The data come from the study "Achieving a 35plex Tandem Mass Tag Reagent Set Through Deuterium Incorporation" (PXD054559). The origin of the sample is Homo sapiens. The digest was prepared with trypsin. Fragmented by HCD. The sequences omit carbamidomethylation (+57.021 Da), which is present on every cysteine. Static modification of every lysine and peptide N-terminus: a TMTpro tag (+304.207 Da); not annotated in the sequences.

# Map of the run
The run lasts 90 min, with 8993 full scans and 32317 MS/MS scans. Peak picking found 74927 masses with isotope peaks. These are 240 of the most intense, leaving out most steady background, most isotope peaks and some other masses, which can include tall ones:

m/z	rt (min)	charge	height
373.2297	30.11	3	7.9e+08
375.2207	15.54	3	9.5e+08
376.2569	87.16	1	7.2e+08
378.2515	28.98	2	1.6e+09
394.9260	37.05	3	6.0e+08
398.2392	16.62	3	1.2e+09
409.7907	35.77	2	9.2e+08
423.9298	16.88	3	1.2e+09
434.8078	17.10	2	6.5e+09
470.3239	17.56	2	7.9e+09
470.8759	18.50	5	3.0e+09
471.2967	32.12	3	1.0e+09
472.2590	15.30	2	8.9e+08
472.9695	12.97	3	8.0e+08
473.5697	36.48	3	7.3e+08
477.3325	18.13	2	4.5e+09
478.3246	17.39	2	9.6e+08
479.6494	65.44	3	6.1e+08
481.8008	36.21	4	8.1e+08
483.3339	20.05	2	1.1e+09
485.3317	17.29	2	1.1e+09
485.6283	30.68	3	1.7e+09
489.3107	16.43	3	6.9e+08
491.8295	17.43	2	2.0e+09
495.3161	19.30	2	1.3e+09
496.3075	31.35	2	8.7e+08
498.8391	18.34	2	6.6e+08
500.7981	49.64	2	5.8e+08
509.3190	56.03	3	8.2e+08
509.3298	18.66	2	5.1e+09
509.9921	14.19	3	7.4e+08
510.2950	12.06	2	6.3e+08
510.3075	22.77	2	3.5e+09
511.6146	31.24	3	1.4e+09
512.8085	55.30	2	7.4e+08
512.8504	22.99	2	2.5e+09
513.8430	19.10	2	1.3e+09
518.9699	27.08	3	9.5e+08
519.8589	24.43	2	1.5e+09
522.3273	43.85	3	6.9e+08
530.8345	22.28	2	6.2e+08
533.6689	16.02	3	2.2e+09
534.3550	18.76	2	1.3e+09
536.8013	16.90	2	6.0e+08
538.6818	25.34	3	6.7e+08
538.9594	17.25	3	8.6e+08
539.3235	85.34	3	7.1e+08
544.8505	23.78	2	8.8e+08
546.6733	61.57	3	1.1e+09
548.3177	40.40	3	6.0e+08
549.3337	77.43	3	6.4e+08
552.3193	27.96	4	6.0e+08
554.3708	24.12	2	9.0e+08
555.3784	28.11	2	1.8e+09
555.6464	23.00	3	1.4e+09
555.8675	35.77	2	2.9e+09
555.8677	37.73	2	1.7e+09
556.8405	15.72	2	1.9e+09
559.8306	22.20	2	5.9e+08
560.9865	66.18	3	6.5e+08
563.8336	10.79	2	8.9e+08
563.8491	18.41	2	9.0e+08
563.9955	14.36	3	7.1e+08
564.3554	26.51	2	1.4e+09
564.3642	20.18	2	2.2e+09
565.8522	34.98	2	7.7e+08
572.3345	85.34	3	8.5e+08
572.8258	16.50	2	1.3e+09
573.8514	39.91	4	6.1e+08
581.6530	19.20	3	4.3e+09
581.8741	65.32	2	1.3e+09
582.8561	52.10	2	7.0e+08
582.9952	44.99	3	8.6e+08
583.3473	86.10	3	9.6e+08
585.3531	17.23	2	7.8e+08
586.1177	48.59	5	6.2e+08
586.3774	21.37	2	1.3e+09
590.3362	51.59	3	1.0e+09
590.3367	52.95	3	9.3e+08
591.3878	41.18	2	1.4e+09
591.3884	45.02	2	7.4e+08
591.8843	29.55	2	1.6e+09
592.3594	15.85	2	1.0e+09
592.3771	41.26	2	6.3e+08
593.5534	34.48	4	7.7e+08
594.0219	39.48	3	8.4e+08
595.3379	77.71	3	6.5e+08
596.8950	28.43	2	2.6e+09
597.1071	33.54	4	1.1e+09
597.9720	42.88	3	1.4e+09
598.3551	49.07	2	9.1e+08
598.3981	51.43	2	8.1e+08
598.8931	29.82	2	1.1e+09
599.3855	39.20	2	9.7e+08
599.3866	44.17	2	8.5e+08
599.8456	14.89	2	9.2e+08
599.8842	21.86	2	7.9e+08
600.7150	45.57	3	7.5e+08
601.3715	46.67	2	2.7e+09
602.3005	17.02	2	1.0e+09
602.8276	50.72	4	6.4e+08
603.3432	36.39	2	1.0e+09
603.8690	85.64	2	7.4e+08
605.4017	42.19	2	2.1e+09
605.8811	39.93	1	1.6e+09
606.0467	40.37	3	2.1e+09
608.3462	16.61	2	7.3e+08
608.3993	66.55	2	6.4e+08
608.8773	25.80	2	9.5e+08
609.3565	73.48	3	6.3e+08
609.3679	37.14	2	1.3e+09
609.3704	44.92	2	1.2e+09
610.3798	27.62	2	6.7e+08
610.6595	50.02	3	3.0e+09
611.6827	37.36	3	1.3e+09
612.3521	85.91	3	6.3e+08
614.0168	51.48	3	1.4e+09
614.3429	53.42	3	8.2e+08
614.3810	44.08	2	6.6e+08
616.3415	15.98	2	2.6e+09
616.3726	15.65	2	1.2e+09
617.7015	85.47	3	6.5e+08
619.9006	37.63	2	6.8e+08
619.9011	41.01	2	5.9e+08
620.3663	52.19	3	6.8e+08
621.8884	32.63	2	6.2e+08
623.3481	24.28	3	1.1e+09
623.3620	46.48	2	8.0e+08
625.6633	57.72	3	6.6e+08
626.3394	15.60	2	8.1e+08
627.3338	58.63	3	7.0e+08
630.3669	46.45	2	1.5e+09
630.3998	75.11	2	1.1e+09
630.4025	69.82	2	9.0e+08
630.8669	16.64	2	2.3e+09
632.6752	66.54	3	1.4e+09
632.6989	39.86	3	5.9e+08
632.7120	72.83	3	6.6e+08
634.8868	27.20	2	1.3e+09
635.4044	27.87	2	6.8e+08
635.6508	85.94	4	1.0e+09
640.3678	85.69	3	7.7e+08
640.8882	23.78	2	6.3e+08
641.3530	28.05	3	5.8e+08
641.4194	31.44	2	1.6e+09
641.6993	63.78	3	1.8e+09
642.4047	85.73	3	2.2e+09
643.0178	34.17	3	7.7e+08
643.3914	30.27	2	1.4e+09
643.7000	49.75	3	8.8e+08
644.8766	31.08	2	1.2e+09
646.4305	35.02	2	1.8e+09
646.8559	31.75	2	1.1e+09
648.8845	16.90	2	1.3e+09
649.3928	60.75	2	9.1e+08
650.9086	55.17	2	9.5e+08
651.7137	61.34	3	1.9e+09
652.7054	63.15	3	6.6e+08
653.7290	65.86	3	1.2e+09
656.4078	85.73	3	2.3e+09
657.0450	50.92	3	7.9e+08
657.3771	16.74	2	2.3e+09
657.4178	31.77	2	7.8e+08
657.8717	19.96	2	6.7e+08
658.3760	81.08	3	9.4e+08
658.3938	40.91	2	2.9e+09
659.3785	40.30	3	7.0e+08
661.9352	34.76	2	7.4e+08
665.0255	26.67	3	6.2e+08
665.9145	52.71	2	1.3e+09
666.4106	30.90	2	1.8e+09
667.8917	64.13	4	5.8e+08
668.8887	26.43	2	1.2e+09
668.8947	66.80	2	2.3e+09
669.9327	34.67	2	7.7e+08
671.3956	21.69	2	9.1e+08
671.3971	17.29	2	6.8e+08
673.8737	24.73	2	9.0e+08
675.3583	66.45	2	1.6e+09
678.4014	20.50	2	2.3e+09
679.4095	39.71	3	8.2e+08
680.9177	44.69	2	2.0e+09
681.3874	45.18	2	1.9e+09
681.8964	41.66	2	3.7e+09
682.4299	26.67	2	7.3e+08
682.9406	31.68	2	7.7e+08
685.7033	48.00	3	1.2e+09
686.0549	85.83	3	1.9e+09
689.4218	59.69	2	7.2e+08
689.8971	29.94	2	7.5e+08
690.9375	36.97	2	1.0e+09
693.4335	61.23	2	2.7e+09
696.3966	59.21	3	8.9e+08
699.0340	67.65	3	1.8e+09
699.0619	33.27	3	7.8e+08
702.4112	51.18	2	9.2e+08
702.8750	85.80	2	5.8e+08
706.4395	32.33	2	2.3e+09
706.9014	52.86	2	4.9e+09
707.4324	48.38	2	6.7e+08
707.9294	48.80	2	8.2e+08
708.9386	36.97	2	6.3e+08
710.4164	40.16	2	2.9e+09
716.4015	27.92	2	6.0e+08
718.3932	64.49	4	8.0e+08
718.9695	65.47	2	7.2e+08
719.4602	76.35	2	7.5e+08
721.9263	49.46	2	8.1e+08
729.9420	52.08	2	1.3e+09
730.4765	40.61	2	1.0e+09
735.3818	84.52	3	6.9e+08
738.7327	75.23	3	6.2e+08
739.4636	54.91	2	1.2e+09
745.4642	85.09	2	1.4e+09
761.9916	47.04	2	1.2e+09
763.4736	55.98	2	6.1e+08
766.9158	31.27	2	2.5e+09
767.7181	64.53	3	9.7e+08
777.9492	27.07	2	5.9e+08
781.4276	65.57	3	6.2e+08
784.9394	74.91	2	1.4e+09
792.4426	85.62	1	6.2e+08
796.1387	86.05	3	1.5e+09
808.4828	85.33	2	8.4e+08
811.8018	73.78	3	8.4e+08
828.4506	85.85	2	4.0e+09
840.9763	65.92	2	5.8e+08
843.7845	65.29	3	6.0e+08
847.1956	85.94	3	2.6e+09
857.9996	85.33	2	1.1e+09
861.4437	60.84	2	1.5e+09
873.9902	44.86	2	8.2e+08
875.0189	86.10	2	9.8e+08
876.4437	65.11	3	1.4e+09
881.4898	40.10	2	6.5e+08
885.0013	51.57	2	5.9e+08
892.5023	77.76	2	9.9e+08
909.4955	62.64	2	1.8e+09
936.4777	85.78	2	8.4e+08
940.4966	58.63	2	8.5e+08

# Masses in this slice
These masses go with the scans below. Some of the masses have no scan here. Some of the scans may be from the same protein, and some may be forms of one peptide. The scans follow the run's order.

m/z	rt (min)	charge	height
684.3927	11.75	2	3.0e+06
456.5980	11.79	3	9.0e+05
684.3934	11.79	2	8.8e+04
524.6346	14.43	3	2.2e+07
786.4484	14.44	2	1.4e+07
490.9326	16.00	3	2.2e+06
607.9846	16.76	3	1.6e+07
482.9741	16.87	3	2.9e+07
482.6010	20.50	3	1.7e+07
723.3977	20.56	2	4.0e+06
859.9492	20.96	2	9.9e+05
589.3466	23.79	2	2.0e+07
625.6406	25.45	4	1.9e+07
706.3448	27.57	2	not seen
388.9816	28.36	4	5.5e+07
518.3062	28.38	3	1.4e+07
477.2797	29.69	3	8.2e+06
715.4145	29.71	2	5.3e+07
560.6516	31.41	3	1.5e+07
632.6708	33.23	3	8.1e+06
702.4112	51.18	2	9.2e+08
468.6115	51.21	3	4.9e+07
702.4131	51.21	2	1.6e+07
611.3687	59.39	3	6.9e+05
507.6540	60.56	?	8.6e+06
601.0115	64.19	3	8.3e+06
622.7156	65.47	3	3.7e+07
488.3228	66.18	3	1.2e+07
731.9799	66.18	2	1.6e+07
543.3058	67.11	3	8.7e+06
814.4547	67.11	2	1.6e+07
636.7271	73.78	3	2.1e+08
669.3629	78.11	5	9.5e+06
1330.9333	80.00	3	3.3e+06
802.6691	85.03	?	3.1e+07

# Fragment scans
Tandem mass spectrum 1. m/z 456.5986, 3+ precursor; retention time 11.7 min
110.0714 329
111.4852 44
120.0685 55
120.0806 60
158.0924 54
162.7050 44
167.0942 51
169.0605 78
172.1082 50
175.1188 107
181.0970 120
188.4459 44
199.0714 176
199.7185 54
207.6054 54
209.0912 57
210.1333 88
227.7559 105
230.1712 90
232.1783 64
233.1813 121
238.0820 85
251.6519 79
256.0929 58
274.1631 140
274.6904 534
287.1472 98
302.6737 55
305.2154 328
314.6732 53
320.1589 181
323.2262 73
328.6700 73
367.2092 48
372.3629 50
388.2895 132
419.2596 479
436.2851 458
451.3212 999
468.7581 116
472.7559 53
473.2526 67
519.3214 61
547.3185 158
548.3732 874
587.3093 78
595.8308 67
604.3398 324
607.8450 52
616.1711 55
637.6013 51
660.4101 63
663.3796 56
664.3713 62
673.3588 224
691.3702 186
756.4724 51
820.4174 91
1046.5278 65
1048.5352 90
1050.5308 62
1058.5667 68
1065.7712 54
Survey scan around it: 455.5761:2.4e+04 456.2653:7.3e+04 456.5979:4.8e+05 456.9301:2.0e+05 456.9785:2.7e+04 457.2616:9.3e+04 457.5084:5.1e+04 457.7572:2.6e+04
Best match: NQGSEPK
Estimated confidence: confident, 99%
Ion assignments: y2^2+ 274.69, intact tag 305.22, b1 419.26, y1 451.32, a2 519.32, b2 547.32, y2 548.37, b3-NH3 587.31, b3 604.34, a4 663.38, b4-H2O 673.36, b4 691.37, b5 820.42

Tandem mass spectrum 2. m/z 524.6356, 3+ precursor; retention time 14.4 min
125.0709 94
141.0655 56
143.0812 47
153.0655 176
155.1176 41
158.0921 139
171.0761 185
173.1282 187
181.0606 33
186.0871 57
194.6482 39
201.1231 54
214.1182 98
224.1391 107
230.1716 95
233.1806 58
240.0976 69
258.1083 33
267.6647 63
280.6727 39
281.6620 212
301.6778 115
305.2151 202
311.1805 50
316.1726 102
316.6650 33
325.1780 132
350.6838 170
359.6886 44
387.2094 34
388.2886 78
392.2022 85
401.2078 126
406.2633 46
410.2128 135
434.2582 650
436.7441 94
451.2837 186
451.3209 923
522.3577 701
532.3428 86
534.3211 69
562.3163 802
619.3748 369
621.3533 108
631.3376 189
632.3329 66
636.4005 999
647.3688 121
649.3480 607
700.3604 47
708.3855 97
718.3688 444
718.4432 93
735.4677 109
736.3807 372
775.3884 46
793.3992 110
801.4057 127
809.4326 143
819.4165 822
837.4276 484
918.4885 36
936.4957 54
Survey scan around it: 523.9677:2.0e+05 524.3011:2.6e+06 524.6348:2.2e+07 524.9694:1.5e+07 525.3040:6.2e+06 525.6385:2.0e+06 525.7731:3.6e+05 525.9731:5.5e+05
Best match: EQSSTVNAK
Estimated confidence: confident, 99%
Ion assignments: int. NA-CO 158.09, int. TV-CO 173.13, int. NA 186.09, int. TV 201.12, int. VN 214.12, intact tag 305.22, a1 406.26, b1 434.26, y1 451.32, y2 522.36, a2 534.32, b2 562.32, y3-NH3 619.37, a3 621.35, b3-H2O 631.34, y3 636.40, b3 649.35, a4 708.39, b4-H2O 718.37, y4-NH3 718.44, y4 735.47, b4 736.38, a5 809.43, b5-H2O 819.42, b5 837.43, b6-H2O 918.49, b6 936.50

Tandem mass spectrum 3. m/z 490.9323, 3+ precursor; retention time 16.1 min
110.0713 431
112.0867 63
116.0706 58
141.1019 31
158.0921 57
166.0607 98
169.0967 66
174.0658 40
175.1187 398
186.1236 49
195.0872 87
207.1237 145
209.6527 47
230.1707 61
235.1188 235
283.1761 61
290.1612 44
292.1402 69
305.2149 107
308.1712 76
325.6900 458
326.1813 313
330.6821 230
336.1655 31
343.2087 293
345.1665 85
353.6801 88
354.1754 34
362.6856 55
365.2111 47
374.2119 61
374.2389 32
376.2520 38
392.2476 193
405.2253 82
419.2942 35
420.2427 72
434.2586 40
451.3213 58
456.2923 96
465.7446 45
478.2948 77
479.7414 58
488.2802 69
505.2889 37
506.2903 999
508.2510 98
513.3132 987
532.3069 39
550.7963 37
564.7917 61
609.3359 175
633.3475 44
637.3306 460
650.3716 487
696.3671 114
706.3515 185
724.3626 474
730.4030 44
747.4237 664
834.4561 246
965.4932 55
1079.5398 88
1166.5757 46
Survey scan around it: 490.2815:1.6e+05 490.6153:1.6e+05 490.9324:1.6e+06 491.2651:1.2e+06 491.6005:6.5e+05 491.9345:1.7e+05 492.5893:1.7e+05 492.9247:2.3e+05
Best match: SNMSPHGLPAR
Estimated confidence: confident, 99%
Ion assignments: imm. H 110.07, imm. R-NH3 112.09, int. PA-CO 141.10, y1-NH3 158.09, int. PA 169.10, y1 175.12, int. HG 195.09, int. PH-CO 207.12, int. PH 235.12, int. PHG 292.14, intact tag 305.21, int. HGL 308.17, y6^2+ 325.69, y3-NH3 326.18, y3 343.21, y7^2+ 374.21, b1 392.25, int. PHGL 405.23, y4 456.29, a2 478.29, b6^2+ 479.74, b2-H2O 488.28, b2 506.29, b7^2+ 508.25, y5 513.31, b8^2+ 564.79, a3 609.34, y6-NH3 633.35, b3 637.33, y6 650.37, a4 696.37, b4-H2O 706.35, b4 724.36, y7-NH3 730.40, y7 747.42, y8 834.46, y9 965.49, y10 1079.54

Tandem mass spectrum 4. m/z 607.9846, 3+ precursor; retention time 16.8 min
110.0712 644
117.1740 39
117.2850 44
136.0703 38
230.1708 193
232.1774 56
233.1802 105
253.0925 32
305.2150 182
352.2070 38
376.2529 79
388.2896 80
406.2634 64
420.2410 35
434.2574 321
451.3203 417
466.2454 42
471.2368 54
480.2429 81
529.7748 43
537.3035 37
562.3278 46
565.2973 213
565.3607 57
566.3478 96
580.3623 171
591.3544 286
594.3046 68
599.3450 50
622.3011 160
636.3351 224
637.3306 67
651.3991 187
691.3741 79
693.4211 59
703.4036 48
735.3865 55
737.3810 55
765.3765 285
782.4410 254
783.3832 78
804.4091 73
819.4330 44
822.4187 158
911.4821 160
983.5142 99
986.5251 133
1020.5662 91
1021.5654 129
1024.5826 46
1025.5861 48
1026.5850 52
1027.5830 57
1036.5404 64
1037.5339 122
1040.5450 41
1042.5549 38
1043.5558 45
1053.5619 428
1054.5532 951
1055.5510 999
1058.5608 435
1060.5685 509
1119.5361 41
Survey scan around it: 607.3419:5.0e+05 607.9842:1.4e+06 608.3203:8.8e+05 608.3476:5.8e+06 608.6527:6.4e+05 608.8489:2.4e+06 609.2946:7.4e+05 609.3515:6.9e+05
Best match: AWEQGQDHDK
Estimated confidence: confident, 99%
Ion assignments: imm. H 110.07, intact tag 305.22, y3^2+ 352.21, b1 376.25, y1 451.32, b2 562.33, y2 566.35, y8-NH3^2+ 622.30, b3 691.37, y3 703.40, b4 819.43, b7 1119.54

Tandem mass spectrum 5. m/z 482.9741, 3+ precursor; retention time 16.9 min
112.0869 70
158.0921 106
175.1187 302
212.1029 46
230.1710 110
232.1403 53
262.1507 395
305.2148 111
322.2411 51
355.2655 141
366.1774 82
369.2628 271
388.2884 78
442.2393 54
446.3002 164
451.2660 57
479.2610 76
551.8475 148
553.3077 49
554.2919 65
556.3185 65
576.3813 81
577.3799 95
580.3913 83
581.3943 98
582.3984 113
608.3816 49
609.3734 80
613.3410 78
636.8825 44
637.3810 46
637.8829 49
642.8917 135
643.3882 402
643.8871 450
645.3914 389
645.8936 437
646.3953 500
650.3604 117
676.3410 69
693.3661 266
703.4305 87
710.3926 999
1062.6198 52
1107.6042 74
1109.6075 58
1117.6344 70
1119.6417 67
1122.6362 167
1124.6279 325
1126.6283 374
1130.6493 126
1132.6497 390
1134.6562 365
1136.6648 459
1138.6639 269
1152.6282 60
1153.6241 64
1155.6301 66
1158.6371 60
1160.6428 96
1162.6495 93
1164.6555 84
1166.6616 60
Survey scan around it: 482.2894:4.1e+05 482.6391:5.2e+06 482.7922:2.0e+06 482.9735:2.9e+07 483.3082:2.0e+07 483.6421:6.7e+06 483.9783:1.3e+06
Best match: KPGPNLGR
Estimated confidence: confident, 99%
Ion assignments: imm. R-NH3 112.09, y1-NH3 158.09, y1 175.12, y2 232.14, intact tag 305.21, int. PGPN 366.18, b1^2+ 369.26, y4-NH3 442.24, b3^2+ 446.30, int. PGPNL 479.26, b5^2+ 551.85, y5 556.32, b6^2+ 608.38, y6 613.34, y7-NH3 693.37, y7 710.39

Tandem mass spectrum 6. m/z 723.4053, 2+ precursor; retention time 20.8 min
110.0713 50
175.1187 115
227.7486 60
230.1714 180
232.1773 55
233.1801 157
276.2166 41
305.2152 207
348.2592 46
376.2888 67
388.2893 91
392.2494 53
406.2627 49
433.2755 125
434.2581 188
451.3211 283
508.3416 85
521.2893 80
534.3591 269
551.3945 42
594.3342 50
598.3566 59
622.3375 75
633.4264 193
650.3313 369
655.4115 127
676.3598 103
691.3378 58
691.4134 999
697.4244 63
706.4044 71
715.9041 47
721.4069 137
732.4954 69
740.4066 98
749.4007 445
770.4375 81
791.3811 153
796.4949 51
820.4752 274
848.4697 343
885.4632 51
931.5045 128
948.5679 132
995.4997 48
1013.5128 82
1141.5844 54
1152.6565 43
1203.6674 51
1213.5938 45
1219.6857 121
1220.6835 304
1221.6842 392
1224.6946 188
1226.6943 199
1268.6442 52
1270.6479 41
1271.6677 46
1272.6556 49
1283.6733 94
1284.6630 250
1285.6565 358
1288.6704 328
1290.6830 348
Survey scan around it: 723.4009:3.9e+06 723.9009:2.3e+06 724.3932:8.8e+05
Best match: ESEVVM[+15.9949]K
Estimated confidence: fairly confident, 90%
Ion assignments: intact tag 305.22, a1 406.26, b1 434.26, y1 451.32, b2 521.29, y2-CH4SO 534.36, y2 598.36, a3 622.34, y3-CH4SO 633.43, b3 650.33, p-CH4SO^2+ 691.41, y3 697.42, a4 721.41, y4-CH4SO 732.50, b4 749.40, y4 796.49, a5 820.48, b5 848.47, b6-CH4SO 931.50, y6-CH4SO 948.57, b6 995.50
Probable second peptide in the scan: QQDDFGK [z=2] - y2 508.34, y3 655.41, b3 676.36, y4 770.44, b4 791.38, y5 885.46

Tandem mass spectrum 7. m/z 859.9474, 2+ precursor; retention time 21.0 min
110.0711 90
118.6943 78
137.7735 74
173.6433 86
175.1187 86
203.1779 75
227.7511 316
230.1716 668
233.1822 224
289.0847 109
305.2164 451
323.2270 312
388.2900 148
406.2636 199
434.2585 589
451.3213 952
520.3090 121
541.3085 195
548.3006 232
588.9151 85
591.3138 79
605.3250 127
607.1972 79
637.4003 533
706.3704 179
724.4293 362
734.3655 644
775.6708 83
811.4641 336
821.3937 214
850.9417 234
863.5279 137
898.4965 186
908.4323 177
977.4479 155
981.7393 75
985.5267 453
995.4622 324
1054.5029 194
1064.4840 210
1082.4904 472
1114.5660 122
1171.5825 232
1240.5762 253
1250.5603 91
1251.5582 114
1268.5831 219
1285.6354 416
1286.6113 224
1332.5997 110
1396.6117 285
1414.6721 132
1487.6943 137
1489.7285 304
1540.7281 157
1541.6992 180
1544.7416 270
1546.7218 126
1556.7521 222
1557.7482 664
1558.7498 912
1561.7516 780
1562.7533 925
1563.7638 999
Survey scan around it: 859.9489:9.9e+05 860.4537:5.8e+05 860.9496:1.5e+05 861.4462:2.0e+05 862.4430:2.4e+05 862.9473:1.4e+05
Best match: ENGESSSSWK
Estimated confidence: confident, 99%
Ion assignments: intact tag 305.22, a1 406.26, b1 434.26, y1 451.32, a2 520.31, b2 548.30, b3 605.33, y2 637.40, a4 706.37, y3 724.43, b4 734.37, y4 811.46, b5 821.39, p-H2O^2+ 850.94, y5 898.50, b6 908.43, b7-H2O 977.45, y6 985.53, b7 995.46, a8 1054.50, b8-H2O 1064.48, b8 1082.49, y7 1114.57, y8 1171.58, a9 1240.58, b9-H2O 1250.56, b9-NH3 1251.56, b9 1268.58, y9 1285.64

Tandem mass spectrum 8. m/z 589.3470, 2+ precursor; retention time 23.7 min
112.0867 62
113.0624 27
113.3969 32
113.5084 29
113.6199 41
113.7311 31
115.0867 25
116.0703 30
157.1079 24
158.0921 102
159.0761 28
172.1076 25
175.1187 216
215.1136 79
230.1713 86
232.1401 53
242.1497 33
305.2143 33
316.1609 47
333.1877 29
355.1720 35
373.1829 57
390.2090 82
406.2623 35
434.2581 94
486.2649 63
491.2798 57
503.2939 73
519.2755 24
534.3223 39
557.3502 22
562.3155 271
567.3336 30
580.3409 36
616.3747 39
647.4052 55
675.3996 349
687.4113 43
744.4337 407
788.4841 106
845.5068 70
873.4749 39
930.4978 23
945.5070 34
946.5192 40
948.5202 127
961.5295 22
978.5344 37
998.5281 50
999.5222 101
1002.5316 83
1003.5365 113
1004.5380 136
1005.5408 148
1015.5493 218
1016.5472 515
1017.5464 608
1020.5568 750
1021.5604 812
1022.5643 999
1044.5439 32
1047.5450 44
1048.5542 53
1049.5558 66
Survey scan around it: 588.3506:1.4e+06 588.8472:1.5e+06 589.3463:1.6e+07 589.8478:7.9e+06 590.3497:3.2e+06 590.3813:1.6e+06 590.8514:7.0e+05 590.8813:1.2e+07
Best match: EGAILGTGR
Estimated confidence: confident, 99%
Ion assignments: imm. R-NH3 112.09, y1-H2O 157.11, y1-NH3 158.09, y1 175.12, y2-NH3 215.11, y2 232.14, int. GAI 242.15, intact tag 305.21, y3-NH3 316.16, y3 333.19, y4-NH3 373.18, y4 390.21, a1 406.26, b1 434.26, y5-NH3 486.26, b2 491.28, y5 503.29, a3 534.32, b3 562.32, p-H2O^2+ 580.34, y6 616.37, a4 647.41, b4 675.40, y7 687.41, y8 744.43, b5 788.48, b6 845.51

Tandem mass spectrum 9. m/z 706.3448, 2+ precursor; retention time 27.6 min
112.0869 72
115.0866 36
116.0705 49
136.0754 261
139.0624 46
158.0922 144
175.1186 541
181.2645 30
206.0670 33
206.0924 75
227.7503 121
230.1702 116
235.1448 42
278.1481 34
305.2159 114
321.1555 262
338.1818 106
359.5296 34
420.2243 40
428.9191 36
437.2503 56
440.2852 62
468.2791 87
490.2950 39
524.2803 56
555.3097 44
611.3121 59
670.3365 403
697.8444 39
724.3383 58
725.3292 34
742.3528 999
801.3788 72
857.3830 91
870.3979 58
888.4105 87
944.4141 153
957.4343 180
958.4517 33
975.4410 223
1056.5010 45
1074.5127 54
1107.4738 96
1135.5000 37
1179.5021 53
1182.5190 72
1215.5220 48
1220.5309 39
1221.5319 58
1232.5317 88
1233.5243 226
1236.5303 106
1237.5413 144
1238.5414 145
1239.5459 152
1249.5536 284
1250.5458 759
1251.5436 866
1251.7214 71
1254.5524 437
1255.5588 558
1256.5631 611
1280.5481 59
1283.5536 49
Best match: YSDMSSVYR
Estimated confidence: confident, 99%
Ion assignments: imm. R-NH3 112.09, imm. Y 136.08, y1-NH3 158.09, y1 175.12, intact tag 305.22, y2-NH3 321.16, y2 338.18, y3-NH3 420.22, y3 437.25, a1 440.29, b1 468.28, y4 524.28, b2 555.31, y5 611.31, b3 670.34, y6-H2O 724.34, y6-NH3 725.33, y6 742.35, b4 801.38, y7 857.38, b5-H2O 870.40, b5 888.41, y8 944.41, b6-H2O 957.43, b6 975.44, b7-H2O 1056.50, b7 1074.51

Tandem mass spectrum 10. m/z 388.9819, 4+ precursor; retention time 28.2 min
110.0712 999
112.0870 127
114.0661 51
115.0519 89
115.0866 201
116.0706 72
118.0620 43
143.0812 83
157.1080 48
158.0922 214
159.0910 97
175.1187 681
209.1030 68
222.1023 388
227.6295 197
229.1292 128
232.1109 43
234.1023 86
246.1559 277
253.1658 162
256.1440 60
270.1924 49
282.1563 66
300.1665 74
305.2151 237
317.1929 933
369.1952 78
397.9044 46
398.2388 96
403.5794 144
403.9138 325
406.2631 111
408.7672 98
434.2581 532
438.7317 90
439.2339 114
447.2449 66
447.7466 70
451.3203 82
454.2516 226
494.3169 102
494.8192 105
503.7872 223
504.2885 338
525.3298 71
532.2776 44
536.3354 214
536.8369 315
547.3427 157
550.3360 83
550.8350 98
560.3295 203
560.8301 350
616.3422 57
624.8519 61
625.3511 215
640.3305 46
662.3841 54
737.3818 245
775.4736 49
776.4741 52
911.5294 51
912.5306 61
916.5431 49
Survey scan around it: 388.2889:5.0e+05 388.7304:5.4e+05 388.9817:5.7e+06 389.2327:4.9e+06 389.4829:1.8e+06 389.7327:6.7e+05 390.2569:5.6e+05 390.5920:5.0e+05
Best match: EILRPWHAAR
Estimated confidence: confident, 99%
Ion assignments: imm. H 110.07, imm. R-NH3 112.09, int. AA-CO 115.09, int. AA 143.08, y1-H2O 157.11, y1-NH3 158.09, imm. W 159.09, y1 175.12, int. HA 209.10, y4^2+ 227.63, y2-NH3 229.13, y2 246.16, int. LR 270.19, y3-NH3 300.17, intact tag 305.22, y3 317.19, y6^2+ 369.20, a1 406.26, b4^2+ 408.77, b1 434.26, y7-NH3^2+ 438.73, y7^2+ 447.24, y7^2+ isotope 447.75, y4 454.25, y8^2+ 503.79, b2 547.34, b6^2+ 550.34, b6^2+ isotope 550.84, y9^2+ 560.33, y5 640.33, y6 737.38

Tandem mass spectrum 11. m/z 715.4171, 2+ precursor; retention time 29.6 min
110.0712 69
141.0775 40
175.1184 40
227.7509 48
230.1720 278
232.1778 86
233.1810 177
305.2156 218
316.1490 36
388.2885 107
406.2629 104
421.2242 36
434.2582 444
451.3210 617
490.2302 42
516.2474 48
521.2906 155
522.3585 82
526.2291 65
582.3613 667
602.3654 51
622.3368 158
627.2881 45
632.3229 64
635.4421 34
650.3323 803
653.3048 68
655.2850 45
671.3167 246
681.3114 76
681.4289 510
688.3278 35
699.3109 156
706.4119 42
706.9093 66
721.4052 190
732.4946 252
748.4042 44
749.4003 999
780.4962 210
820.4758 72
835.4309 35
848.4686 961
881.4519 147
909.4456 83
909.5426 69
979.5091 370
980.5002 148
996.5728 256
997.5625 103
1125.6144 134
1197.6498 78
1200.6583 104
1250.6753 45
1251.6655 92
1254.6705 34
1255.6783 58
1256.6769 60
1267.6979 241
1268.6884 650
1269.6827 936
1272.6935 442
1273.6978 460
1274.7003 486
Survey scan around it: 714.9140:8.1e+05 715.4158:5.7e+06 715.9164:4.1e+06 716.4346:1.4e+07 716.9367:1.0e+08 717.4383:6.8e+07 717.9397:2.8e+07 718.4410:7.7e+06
Relative to scan 6, this peptide measures about 15.98 Da lighter. The peaks in common include scan 6's b1, b2, b3, b4, b5 and y1. Shifted by that mass: that scan's b6 to 979.51.
Best match: ESEVVMK
Estimated confidence: confident, 99%
Ion assignments: intact tag 305.22, int. SEV 316.15, a1 406.26, b1 434.26, y1 451.32, b2 521.29, y2 582.36, a3 622.34, b3-H2O 632.32, b3 650.33, y3 681.43, p-H2O^2+ 706.41, p-H2O^2+ isotope 706.91, a4 721.41, b4 749.40, y4 780.50, a5 820.48, b5 848.47, y5 909.54, b6 979.51, y6 996.57

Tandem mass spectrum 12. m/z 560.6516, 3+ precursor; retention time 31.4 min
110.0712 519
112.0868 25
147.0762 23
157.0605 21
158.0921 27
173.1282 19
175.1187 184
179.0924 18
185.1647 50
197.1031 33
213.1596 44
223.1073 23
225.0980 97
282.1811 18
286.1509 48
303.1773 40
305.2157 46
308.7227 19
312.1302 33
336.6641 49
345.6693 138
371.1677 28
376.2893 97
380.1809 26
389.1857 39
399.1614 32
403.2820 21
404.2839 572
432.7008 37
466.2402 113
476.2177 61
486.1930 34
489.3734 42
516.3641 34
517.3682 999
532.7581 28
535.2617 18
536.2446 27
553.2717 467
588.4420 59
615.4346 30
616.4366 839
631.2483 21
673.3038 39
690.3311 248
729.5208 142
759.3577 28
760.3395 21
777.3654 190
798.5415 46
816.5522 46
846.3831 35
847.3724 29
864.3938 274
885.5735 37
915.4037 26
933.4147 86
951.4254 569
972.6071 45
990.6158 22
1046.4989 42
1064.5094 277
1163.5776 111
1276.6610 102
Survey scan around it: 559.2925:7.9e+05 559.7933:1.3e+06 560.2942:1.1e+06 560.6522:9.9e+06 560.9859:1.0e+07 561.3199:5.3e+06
Best match: VIVLSSSHSYQR
Estimated confidence: confident, 99%
Ion assignments: imm. H 110.07, imm. R-NH3 112.09, y1-NH3 158.09, y1 175.12, int. IV-CO 185.16, int. SH-CO 197.10, int. IV 213.16, int. SH 225.10, y2-NH3 286.15, y2 303.18, intact tag 305.22, int. SSH 312.13, y5-H2O^2+ 336.66, y5^2+ 345.67, a1 376.29, y6-H2O^2+ 380.18, y6^2+ 389.19, int. SSSH 399.16, b1 404.28, y7^2+ 432.70, y3 466.24, y8^2+ 476.22, a2 489.37, b2 517.37, y9^2+ 532.76, y4-H2O 535.26, y4-NH3 536.24, y4 553.27, a3 588.44, b3 616.44, y5-NH3 673.30, y5 690.33, b4 729.52, y6-H2O 759.36, y6-NH3 760.34, y6 777.37, b5-H2O 798.54, b5 816.55, y7-H2O 846.38, y7-NH3 847.37, y7 864.39, b6-H2O 885.57, y8-H2O 933.41, y8 951.43, b7-H2O 972.61, b7 990.62, y9-H2O 1046.50, y9 1064.51, y10 1163.58, y11 1276.66

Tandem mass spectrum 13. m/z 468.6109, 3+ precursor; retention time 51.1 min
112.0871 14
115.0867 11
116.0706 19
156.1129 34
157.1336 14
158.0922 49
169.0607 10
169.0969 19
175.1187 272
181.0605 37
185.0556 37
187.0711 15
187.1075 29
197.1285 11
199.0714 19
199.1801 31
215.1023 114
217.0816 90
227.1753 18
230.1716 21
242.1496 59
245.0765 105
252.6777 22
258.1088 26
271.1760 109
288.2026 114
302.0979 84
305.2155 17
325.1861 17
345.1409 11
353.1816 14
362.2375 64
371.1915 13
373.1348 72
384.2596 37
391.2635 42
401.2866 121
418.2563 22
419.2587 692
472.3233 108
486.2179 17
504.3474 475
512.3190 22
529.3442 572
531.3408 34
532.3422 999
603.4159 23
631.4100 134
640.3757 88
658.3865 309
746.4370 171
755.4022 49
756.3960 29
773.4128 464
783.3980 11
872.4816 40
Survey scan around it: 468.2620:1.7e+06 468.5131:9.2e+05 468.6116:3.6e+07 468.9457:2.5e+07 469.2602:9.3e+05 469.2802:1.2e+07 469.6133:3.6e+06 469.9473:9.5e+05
Best match: GGIVDEGALLR
Estimated confidence: confident, 99%
Ion assignments: imm. R-NH3 112.09, y1-NH3 158.09, int. EG-H2O 169.06, y1 175.12, int. EG 187.07, int. VD-CO 187.11, int. LL-CO 199.18, int. VD 215.10, int. DE-CO 217.08, int. LL 227.18, int. GAL 242.15, int. DE 245.08, int. EGA 258.11, y2-NH3 271.18, y2 288.20, int. DEG 302.10, intact tag 305.22, b1 362.24, int. EGAL 371.19, int. DEGA 373.13, y3-NH3 384.26, a2 391.26, y3 401.29, b2 419.26, y4 472.32, a3 504.35, y5-NH3 512.32, y5 529.34, b3 532.34, a4 603.42, b4 631.41, y6-H2O 640.38, y6 658.39, b5 746.44, y7-H2O 755.40, y7 773.41, y8 872.48

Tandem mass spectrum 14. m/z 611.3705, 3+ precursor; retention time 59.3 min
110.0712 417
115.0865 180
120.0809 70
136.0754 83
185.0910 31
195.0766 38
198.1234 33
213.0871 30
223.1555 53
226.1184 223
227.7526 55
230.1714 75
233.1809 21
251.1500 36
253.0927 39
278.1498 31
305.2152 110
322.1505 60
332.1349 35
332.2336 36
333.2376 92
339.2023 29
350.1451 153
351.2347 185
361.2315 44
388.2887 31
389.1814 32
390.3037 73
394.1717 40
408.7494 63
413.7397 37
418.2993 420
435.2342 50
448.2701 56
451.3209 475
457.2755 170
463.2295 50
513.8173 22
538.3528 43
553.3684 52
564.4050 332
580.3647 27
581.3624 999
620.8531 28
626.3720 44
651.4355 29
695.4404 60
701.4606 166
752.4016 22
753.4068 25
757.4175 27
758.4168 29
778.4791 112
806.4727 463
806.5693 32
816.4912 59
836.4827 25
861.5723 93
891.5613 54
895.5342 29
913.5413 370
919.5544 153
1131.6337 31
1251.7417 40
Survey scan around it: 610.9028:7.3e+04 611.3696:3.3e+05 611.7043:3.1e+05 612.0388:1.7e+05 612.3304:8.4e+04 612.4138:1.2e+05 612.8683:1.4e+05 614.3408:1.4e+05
Best match: IYPQIPDHLK
Estimated confidence: confident, 99%
Ion assignments: imm. H 110.07, imm. Y 136.08, int. PD-CO 185.09, int. PQ-CO 198.12, int. PD 213.09, int. HL-CO 223.16, int. PQ 226.12, int. HL 251.15, int. DH 253.09, intact tag 305.22, int. PQI 339.20, int. PDH 350.15, y3^2+ 351.23, int. YPQ 389.18, a1 390.30, y4^2+ 408.75, b1 418.30, y5-H2O^2+ 448.27, y1 451.32, y5^2+ 457.28, int. IPDH 463.23, y6^2+ 513.82, a2 553.37, y2 564.41, b2 581.36, y8^2+ 626.37, y3 701.46, a4 778.48, b4 806.47, y4 816.49, a5 891.56, y5-H2O 895.53, y5 913.54, b5 919.55, b7 1131.63, y8 1251.74

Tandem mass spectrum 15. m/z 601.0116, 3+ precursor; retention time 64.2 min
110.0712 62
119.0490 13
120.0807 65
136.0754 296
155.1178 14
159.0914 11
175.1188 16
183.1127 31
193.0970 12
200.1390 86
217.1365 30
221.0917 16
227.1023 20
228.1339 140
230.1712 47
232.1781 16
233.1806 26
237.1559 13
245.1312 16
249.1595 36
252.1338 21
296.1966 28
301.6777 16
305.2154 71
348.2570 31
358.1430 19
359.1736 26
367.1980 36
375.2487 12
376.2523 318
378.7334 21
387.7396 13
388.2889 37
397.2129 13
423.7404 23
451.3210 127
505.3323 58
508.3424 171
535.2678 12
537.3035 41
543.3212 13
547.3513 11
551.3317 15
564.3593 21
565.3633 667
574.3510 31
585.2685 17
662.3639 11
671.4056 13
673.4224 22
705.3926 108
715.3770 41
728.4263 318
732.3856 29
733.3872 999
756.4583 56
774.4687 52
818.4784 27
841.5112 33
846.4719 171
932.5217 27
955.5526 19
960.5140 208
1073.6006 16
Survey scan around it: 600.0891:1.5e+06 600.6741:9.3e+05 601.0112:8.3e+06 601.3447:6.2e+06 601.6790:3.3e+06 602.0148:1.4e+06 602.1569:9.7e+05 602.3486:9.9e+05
Best match: APEMINLYGGK
Estimated confidence: confident, 99%
Ion assignments: imm. Y 136.08, int. YG-CO 193.10, int. IN-CO 200.14, int. MI-CO 217.14, int. YG 221.09, int. PE 227.10, int. IN 228.13, int. MI 245.13, intact tag 305.22, a1 348.26, int. PEM 358.14, int. MIN 359.17, b1 376.25, y1 451.32, y2 508.34, y3-H2O 547.35, y3 565.36, a3 574.35, int. PEMIN 585.27, a4 705.39, b4-H2O 715.38, y4 728.43, b4 733.39, a5 818.48, y5 841.51, b5 846.47, a6 932.52, y6 955.55, b6 960.51, b7 1073.60

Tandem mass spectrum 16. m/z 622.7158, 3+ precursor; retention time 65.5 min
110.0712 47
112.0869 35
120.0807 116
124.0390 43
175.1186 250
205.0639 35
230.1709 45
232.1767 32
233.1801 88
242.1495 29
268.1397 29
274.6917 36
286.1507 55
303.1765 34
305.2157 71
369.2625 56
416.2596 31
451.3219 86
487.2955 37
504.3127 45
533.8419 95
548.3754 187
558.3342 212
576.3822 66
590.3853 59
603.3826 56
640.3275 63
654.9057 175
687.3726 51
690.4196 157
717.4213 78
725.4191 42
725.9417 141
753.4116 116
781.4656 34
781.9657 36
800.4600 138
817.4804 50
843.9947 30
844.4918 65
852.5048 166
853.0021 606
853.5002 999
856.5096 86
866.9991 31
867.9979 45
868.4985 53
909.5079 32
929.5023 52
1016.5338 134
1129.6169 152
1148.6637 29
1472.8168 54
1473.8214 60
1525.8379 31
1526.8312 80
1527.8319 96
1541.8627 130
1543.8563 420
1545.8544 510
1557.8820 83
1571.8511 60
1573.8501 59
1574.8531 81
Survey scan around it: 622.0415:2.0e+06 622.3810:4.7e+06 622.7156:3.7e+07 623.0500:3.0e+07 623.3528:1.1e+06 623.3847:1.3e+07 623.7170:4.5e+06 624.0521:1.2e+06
Best match: KLSELEAALQR
Estimated confidence: confident, 99%
Ion assignments: imm. R-NH3 112.09, y1 175.12, y2-NH3 286.15, y2 303.18, intact tag 305.22, b1^2+ 369.26, y3 416.26, y4 487.30, b4^2+ 533.84, y5 558.33, b5^2+ 590.39, b6^2+ 654.91, y6 687.37, b7^2+ 690.42, b8-NH3^2+ 717.42, b8^2+ 725.94, y7 800.46, y8 929.50, y9 1016.53, y10 1129.62

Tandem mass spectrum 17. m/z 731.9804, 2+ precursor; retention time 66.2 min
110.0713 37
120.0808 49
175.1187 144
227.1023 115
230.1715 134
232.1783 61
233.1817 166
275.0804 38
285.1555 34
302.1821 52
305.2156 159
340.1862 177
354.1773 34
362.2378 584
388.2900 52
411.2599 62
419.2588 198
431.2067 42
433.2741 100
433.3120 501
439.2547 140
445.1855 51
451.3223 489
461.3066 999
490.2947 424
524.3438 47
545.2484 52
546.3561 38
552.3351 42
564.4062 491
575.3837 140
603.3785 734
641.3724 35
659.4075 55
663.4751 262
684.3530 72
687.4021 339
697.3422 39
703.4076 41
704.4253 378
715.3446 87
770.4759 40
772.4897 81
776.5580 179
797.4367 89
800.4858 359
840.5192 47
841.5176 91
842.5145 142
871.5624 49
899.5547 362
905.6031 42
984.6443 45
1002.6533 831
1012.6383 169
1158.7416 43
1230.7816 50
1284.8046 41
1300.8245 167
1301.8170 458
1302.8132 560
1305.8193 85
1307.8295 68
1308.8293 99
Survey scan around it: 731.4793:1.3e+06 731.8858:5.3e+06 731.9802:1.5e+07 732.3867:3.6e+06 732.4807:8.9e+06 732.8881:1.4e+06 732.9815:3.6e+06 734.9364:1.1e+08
Best match: GVPELVLK
Estimated confidence: confident, 99%
Ion assignments: int. PE 227.10, intact tag 305.22, int. PEL 340.19, b1 362.24, a2 433.31, int. VPEL 439.25, y1 451.32, b2 461.31, y2 564.41, a4 659.41, y3 663.48, b4 687.40, a5 772.49, y4 776.56, b5 800.49, a6 871.56, b6 899.55, y5 905.60, y6-H2O 984.64, y6 1002.65, b7 1012.64

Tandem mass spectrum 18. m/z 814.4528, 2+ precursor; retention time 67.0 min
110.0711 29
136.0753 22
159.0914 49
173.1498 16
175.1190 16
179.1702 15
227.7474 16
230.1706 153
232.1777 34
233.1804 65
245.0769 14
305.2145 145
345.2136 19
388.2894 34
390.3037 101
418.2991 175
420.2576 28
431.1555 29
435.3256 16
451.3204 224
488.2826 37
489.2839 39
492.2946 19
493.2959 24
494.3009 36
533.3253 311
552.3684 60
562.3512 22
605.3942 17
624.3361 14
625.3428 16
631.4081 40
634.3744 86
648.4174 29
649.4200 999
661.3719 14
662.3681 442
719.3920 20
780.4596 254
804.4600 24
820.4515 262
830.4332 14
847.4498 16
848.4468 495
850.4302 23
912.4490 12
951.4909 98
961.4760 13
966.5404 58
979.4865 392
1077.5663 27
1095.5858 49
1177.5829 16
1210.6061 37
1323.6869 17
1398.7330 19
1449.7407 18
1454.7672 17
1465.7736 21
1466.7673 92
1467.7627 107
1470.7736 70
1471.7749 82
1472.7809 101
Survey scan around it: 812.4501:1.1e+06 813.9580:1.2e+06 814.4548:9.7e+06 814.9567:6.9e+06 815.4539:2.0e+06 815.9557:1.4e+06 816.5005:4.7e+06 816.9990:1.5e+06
Best match: LDEWMPTK
Estimated confidence: confident, 99%
Ion assignments: imm. W 159.09, int. DE 245.08, intact tag 305.21, a1 390.30, b1 418.30, int. DEW 431.16, y1 451.32, b2 533.33, y2 552.37, y3-H2O 631.41, a3 634.37, y3 649.42, b3 662.37, y4 780.46, a4 820.45, b4-H2O 830.43, b4 848.45, a5 951.49, b5-H2O 961.48, y5 966.54, b5 979.49, y6-H2O 1077.57, y6 1095.59, b7 1177.58, y7 1210.61

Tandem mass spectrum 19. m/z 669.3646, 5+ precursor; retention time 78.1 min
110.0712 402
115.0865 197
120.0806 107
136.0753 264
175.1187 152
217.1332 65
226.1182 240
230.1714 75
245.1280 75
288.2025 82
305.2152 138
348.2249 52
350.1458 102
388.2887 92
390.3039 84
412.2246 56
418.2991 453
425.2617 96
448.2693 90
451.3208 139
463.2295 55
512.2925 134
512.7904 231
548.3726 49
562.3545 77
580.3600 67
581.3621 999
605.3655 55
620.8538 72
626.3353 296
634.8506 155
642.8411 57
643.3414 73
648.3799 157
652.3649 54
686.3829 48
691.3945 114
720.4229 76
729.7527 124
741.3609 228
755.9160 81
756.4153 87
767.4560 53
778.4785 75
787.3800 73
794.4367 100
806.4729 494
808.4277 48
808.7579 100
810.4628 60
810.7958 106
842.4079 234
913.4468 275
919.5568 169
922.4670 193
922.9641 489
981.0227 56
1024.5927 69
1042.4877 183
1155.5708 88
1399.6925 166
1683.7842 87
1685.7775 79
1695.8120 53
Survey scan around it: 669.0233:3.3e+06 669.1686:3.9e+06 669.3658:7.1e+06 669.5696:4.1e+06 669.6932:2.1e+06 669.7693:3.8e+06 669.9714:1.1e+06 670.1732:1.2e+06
Best match: IYPQIPDHLKEPFLEATDNSHLR via the M+1 peak
Estimated confidence: fairly confident, 90%
Ion assignments: imm. H 110.07, imm. F 120.08, imm. Y 136.08, y1 175.12, int. PF-CO 217.13, int. PQ 226.12, int. PF 245.13, y2 288.20, intact tag 305.22, int. PDH 350.15, a1 390.30, b1 418.30, y3 425.26, int. IPDH 463.23, y4 512.29, int. KE 562.35, b2 581.36, b10^3+ 605.37, y5 626.34, b8^2+ 634.85, b11^3+ 648.38, b9^2+ 691.39, b13^3+ 729.75, y6 741.36, a4 778.48, b4 806.47, y18^3+ 808.43, y18^3+ isotope 808.76, b15^3+ 810.46, b15^3+ isotope 810.80, y7 842.41, y8 913.45, b5 919.56, y14^2+ 981.02, y9 1042.49, y10 1155.57, y12 1399.69

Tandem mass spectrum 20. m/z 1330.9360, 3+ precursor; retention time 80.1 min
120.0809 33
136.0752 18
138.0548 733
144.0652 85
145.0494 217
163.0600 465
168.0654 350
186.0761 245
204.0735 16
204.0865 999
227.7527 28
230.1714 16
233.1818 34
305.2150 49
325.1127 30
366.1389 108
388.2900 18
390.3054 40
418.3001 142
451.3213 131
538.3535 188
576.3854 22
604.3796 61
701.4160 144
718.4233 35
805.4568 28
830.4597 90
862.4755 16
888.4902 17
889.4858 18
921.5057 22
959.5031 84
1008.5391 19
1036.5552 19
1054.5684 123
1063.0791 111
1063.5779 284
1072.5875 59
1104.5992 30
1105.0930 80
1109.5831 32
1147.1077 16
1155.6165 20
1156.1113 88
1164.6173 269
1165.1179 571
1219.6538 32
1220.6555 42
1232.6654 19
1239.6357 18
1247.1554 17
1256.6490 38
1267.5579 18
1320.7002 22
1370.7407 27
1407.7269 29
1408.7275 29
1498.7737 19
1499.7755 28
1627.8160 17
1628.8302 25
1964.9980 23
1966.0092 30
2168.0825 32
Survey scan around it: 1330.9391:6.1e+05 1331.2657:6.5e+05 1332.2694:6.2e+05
Best match: LWN[+1864.6342]STFLEEYSK via the M+1 peak
Estimated confidence: fairly confident, 90%
Ion assignments: imm. F 120.08, imm. Y 136.08, oxonium HexNAc fragment 138.05, oxonium HexNAc fragment 144.07, oxonium HexNAc-2H2O 168.07, oxonium HexNAc-H2O 186.08, oxonium HexNAc 204.09, intact tag 305.22, oxonium HexHexNAc 366.14, a1 390.31, b1 418.30, y1 451.32, y2 538.35, a2 576.39, b2 604.38, y3 701.42, b3 718.42, b4 805.46, y4 830.46, b5-H2O 888.49, b5-H2O isotope 889.49, y5 959.50, y6-H2O 1054.57, Y0^2+ 1063.08, Y0^2+ isotope 1063.58, y6 1072.59, Y1^2+ 1164.62, Y1^2+ isotope 1165.12, y7 1219.65, y7 isotope 1220.66, y8 1320.70, y9 1407.73, y9 isotope 1408.73

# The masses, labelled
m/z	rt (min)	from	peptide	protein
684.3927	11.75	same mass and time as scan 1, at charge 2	NQGSEPK	ITGA6
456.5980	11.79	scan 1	NQGSEPK	ITGA6
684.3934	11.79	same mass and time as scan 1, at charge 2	NQGSEPK	ITGA6
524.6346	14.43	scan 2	EQSSTVNAK	ABCF3
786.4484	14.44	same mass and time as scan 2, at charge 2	EQSSTVNAK	ABCF3
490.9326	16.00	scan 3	SNMSPHGLPAR	MTA1
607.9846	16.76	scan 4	AWEQGQDHDK	CDCA3
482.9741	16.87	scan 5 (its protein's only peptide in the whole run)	KPGPNLGR	APEX2 (rests on one peptide)
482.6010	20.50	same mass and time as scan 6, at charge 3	ESEVVM[+15.9949]K	ABCF3
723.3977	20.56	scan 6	ESEVVM[+15.9949]K	ABCF3
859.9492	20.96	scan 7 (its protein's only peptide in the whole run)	ENGESSSSWK	CAMK1D (rests on one peptide)
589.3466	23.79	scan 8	EGAILGTGR	CDCA3
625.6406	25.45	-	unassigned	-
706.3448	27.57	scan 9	YSDMSSVYR	BMP2K
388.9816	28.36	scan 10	EILRPWHAAR	MTA1
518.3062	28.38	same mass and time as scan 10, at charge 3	EILRPWHAAR	MTA1
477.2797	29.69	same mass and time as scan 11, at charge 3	ESEVVMK	ABCF3
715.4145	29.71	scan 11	ESEVVMK	ABCF3
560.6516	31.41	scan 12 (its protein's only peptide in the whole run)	VIVLSSSHSYQR	PSMG2 (rests on one peptide)
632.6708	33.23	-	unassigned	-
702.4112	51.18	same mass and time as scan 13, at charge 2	GGIVDEGALLR	PHGDH
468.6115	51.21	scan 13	GGIVDEGALLR	PHGDH
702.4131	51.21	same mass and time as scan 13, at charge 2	GGIVDEGALLR	PHGDH
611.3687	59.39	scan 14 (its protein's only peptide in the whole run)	IYPQIPDHLK	SQLE (rests on one peptide)
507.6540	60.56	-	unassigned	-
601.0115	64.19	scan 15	APEMINLYGGK	BMP2K
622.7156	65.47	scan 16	KLSELEAALQR	KRT8 (or a close relative)
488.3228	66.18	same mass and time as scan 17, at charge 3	GVPELVLK	ITGA6
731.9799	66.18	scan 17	GVPELVLK	ITGA6
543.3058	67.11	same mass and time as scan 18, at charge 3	LDEWMPTK	MRPL39
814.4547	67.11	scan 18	LDEWMPTK	MRPL39
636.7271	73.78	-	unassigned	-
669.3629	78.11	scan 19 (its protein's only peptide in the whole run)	IYPQIPDHLKEPFLEATDNSHLR via the M+1 peak	SQLE (rests on one peptide)
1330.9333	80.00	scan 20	LWN[+1864.6342]STFLEEYSK via the M+1 peak	ITGA6
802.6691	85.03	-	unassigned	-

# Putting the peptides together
- Scans 1, 17 and 20: 3 peptides of Integrin alpha-6 (ITGA6, P23229). These scans cover residues 580-586, 699-706 and 995-1006 of its 1130 residues.
- Scans 2, 6 and 11: 2 peptides of ATP-binding cassette sub-family F member 3 (ABCF3, Q9NUQ8). These scans cover residues 113-121 and 473-479 of its 709 residues.
- Scans 3 and 10: 2 peptides of Metastasis-associated protein MTA1 (MTA1, Q13330). These scans cover residues 446-456 and 488-497 of its 715 residues.
- Scans 4 and 8: 2 peptides of Cell division cycle-associated protein 3 (CDCA3, Q99618). These scans cover residues 233-241 and 249-258 of its 268 residues.
- Scans 9 and 15: 2 peptides of BMP-2-inducible protein kinase (BMP2K, Q9NSY1). These scans cover residues 231-241 and 813-821 of its 1161 residues.
- Scans 14 and 19: 2 peptides of Squalene monooxygenase (SQLE, Q14534). These scans cover residues 364-386 of its 574 residues.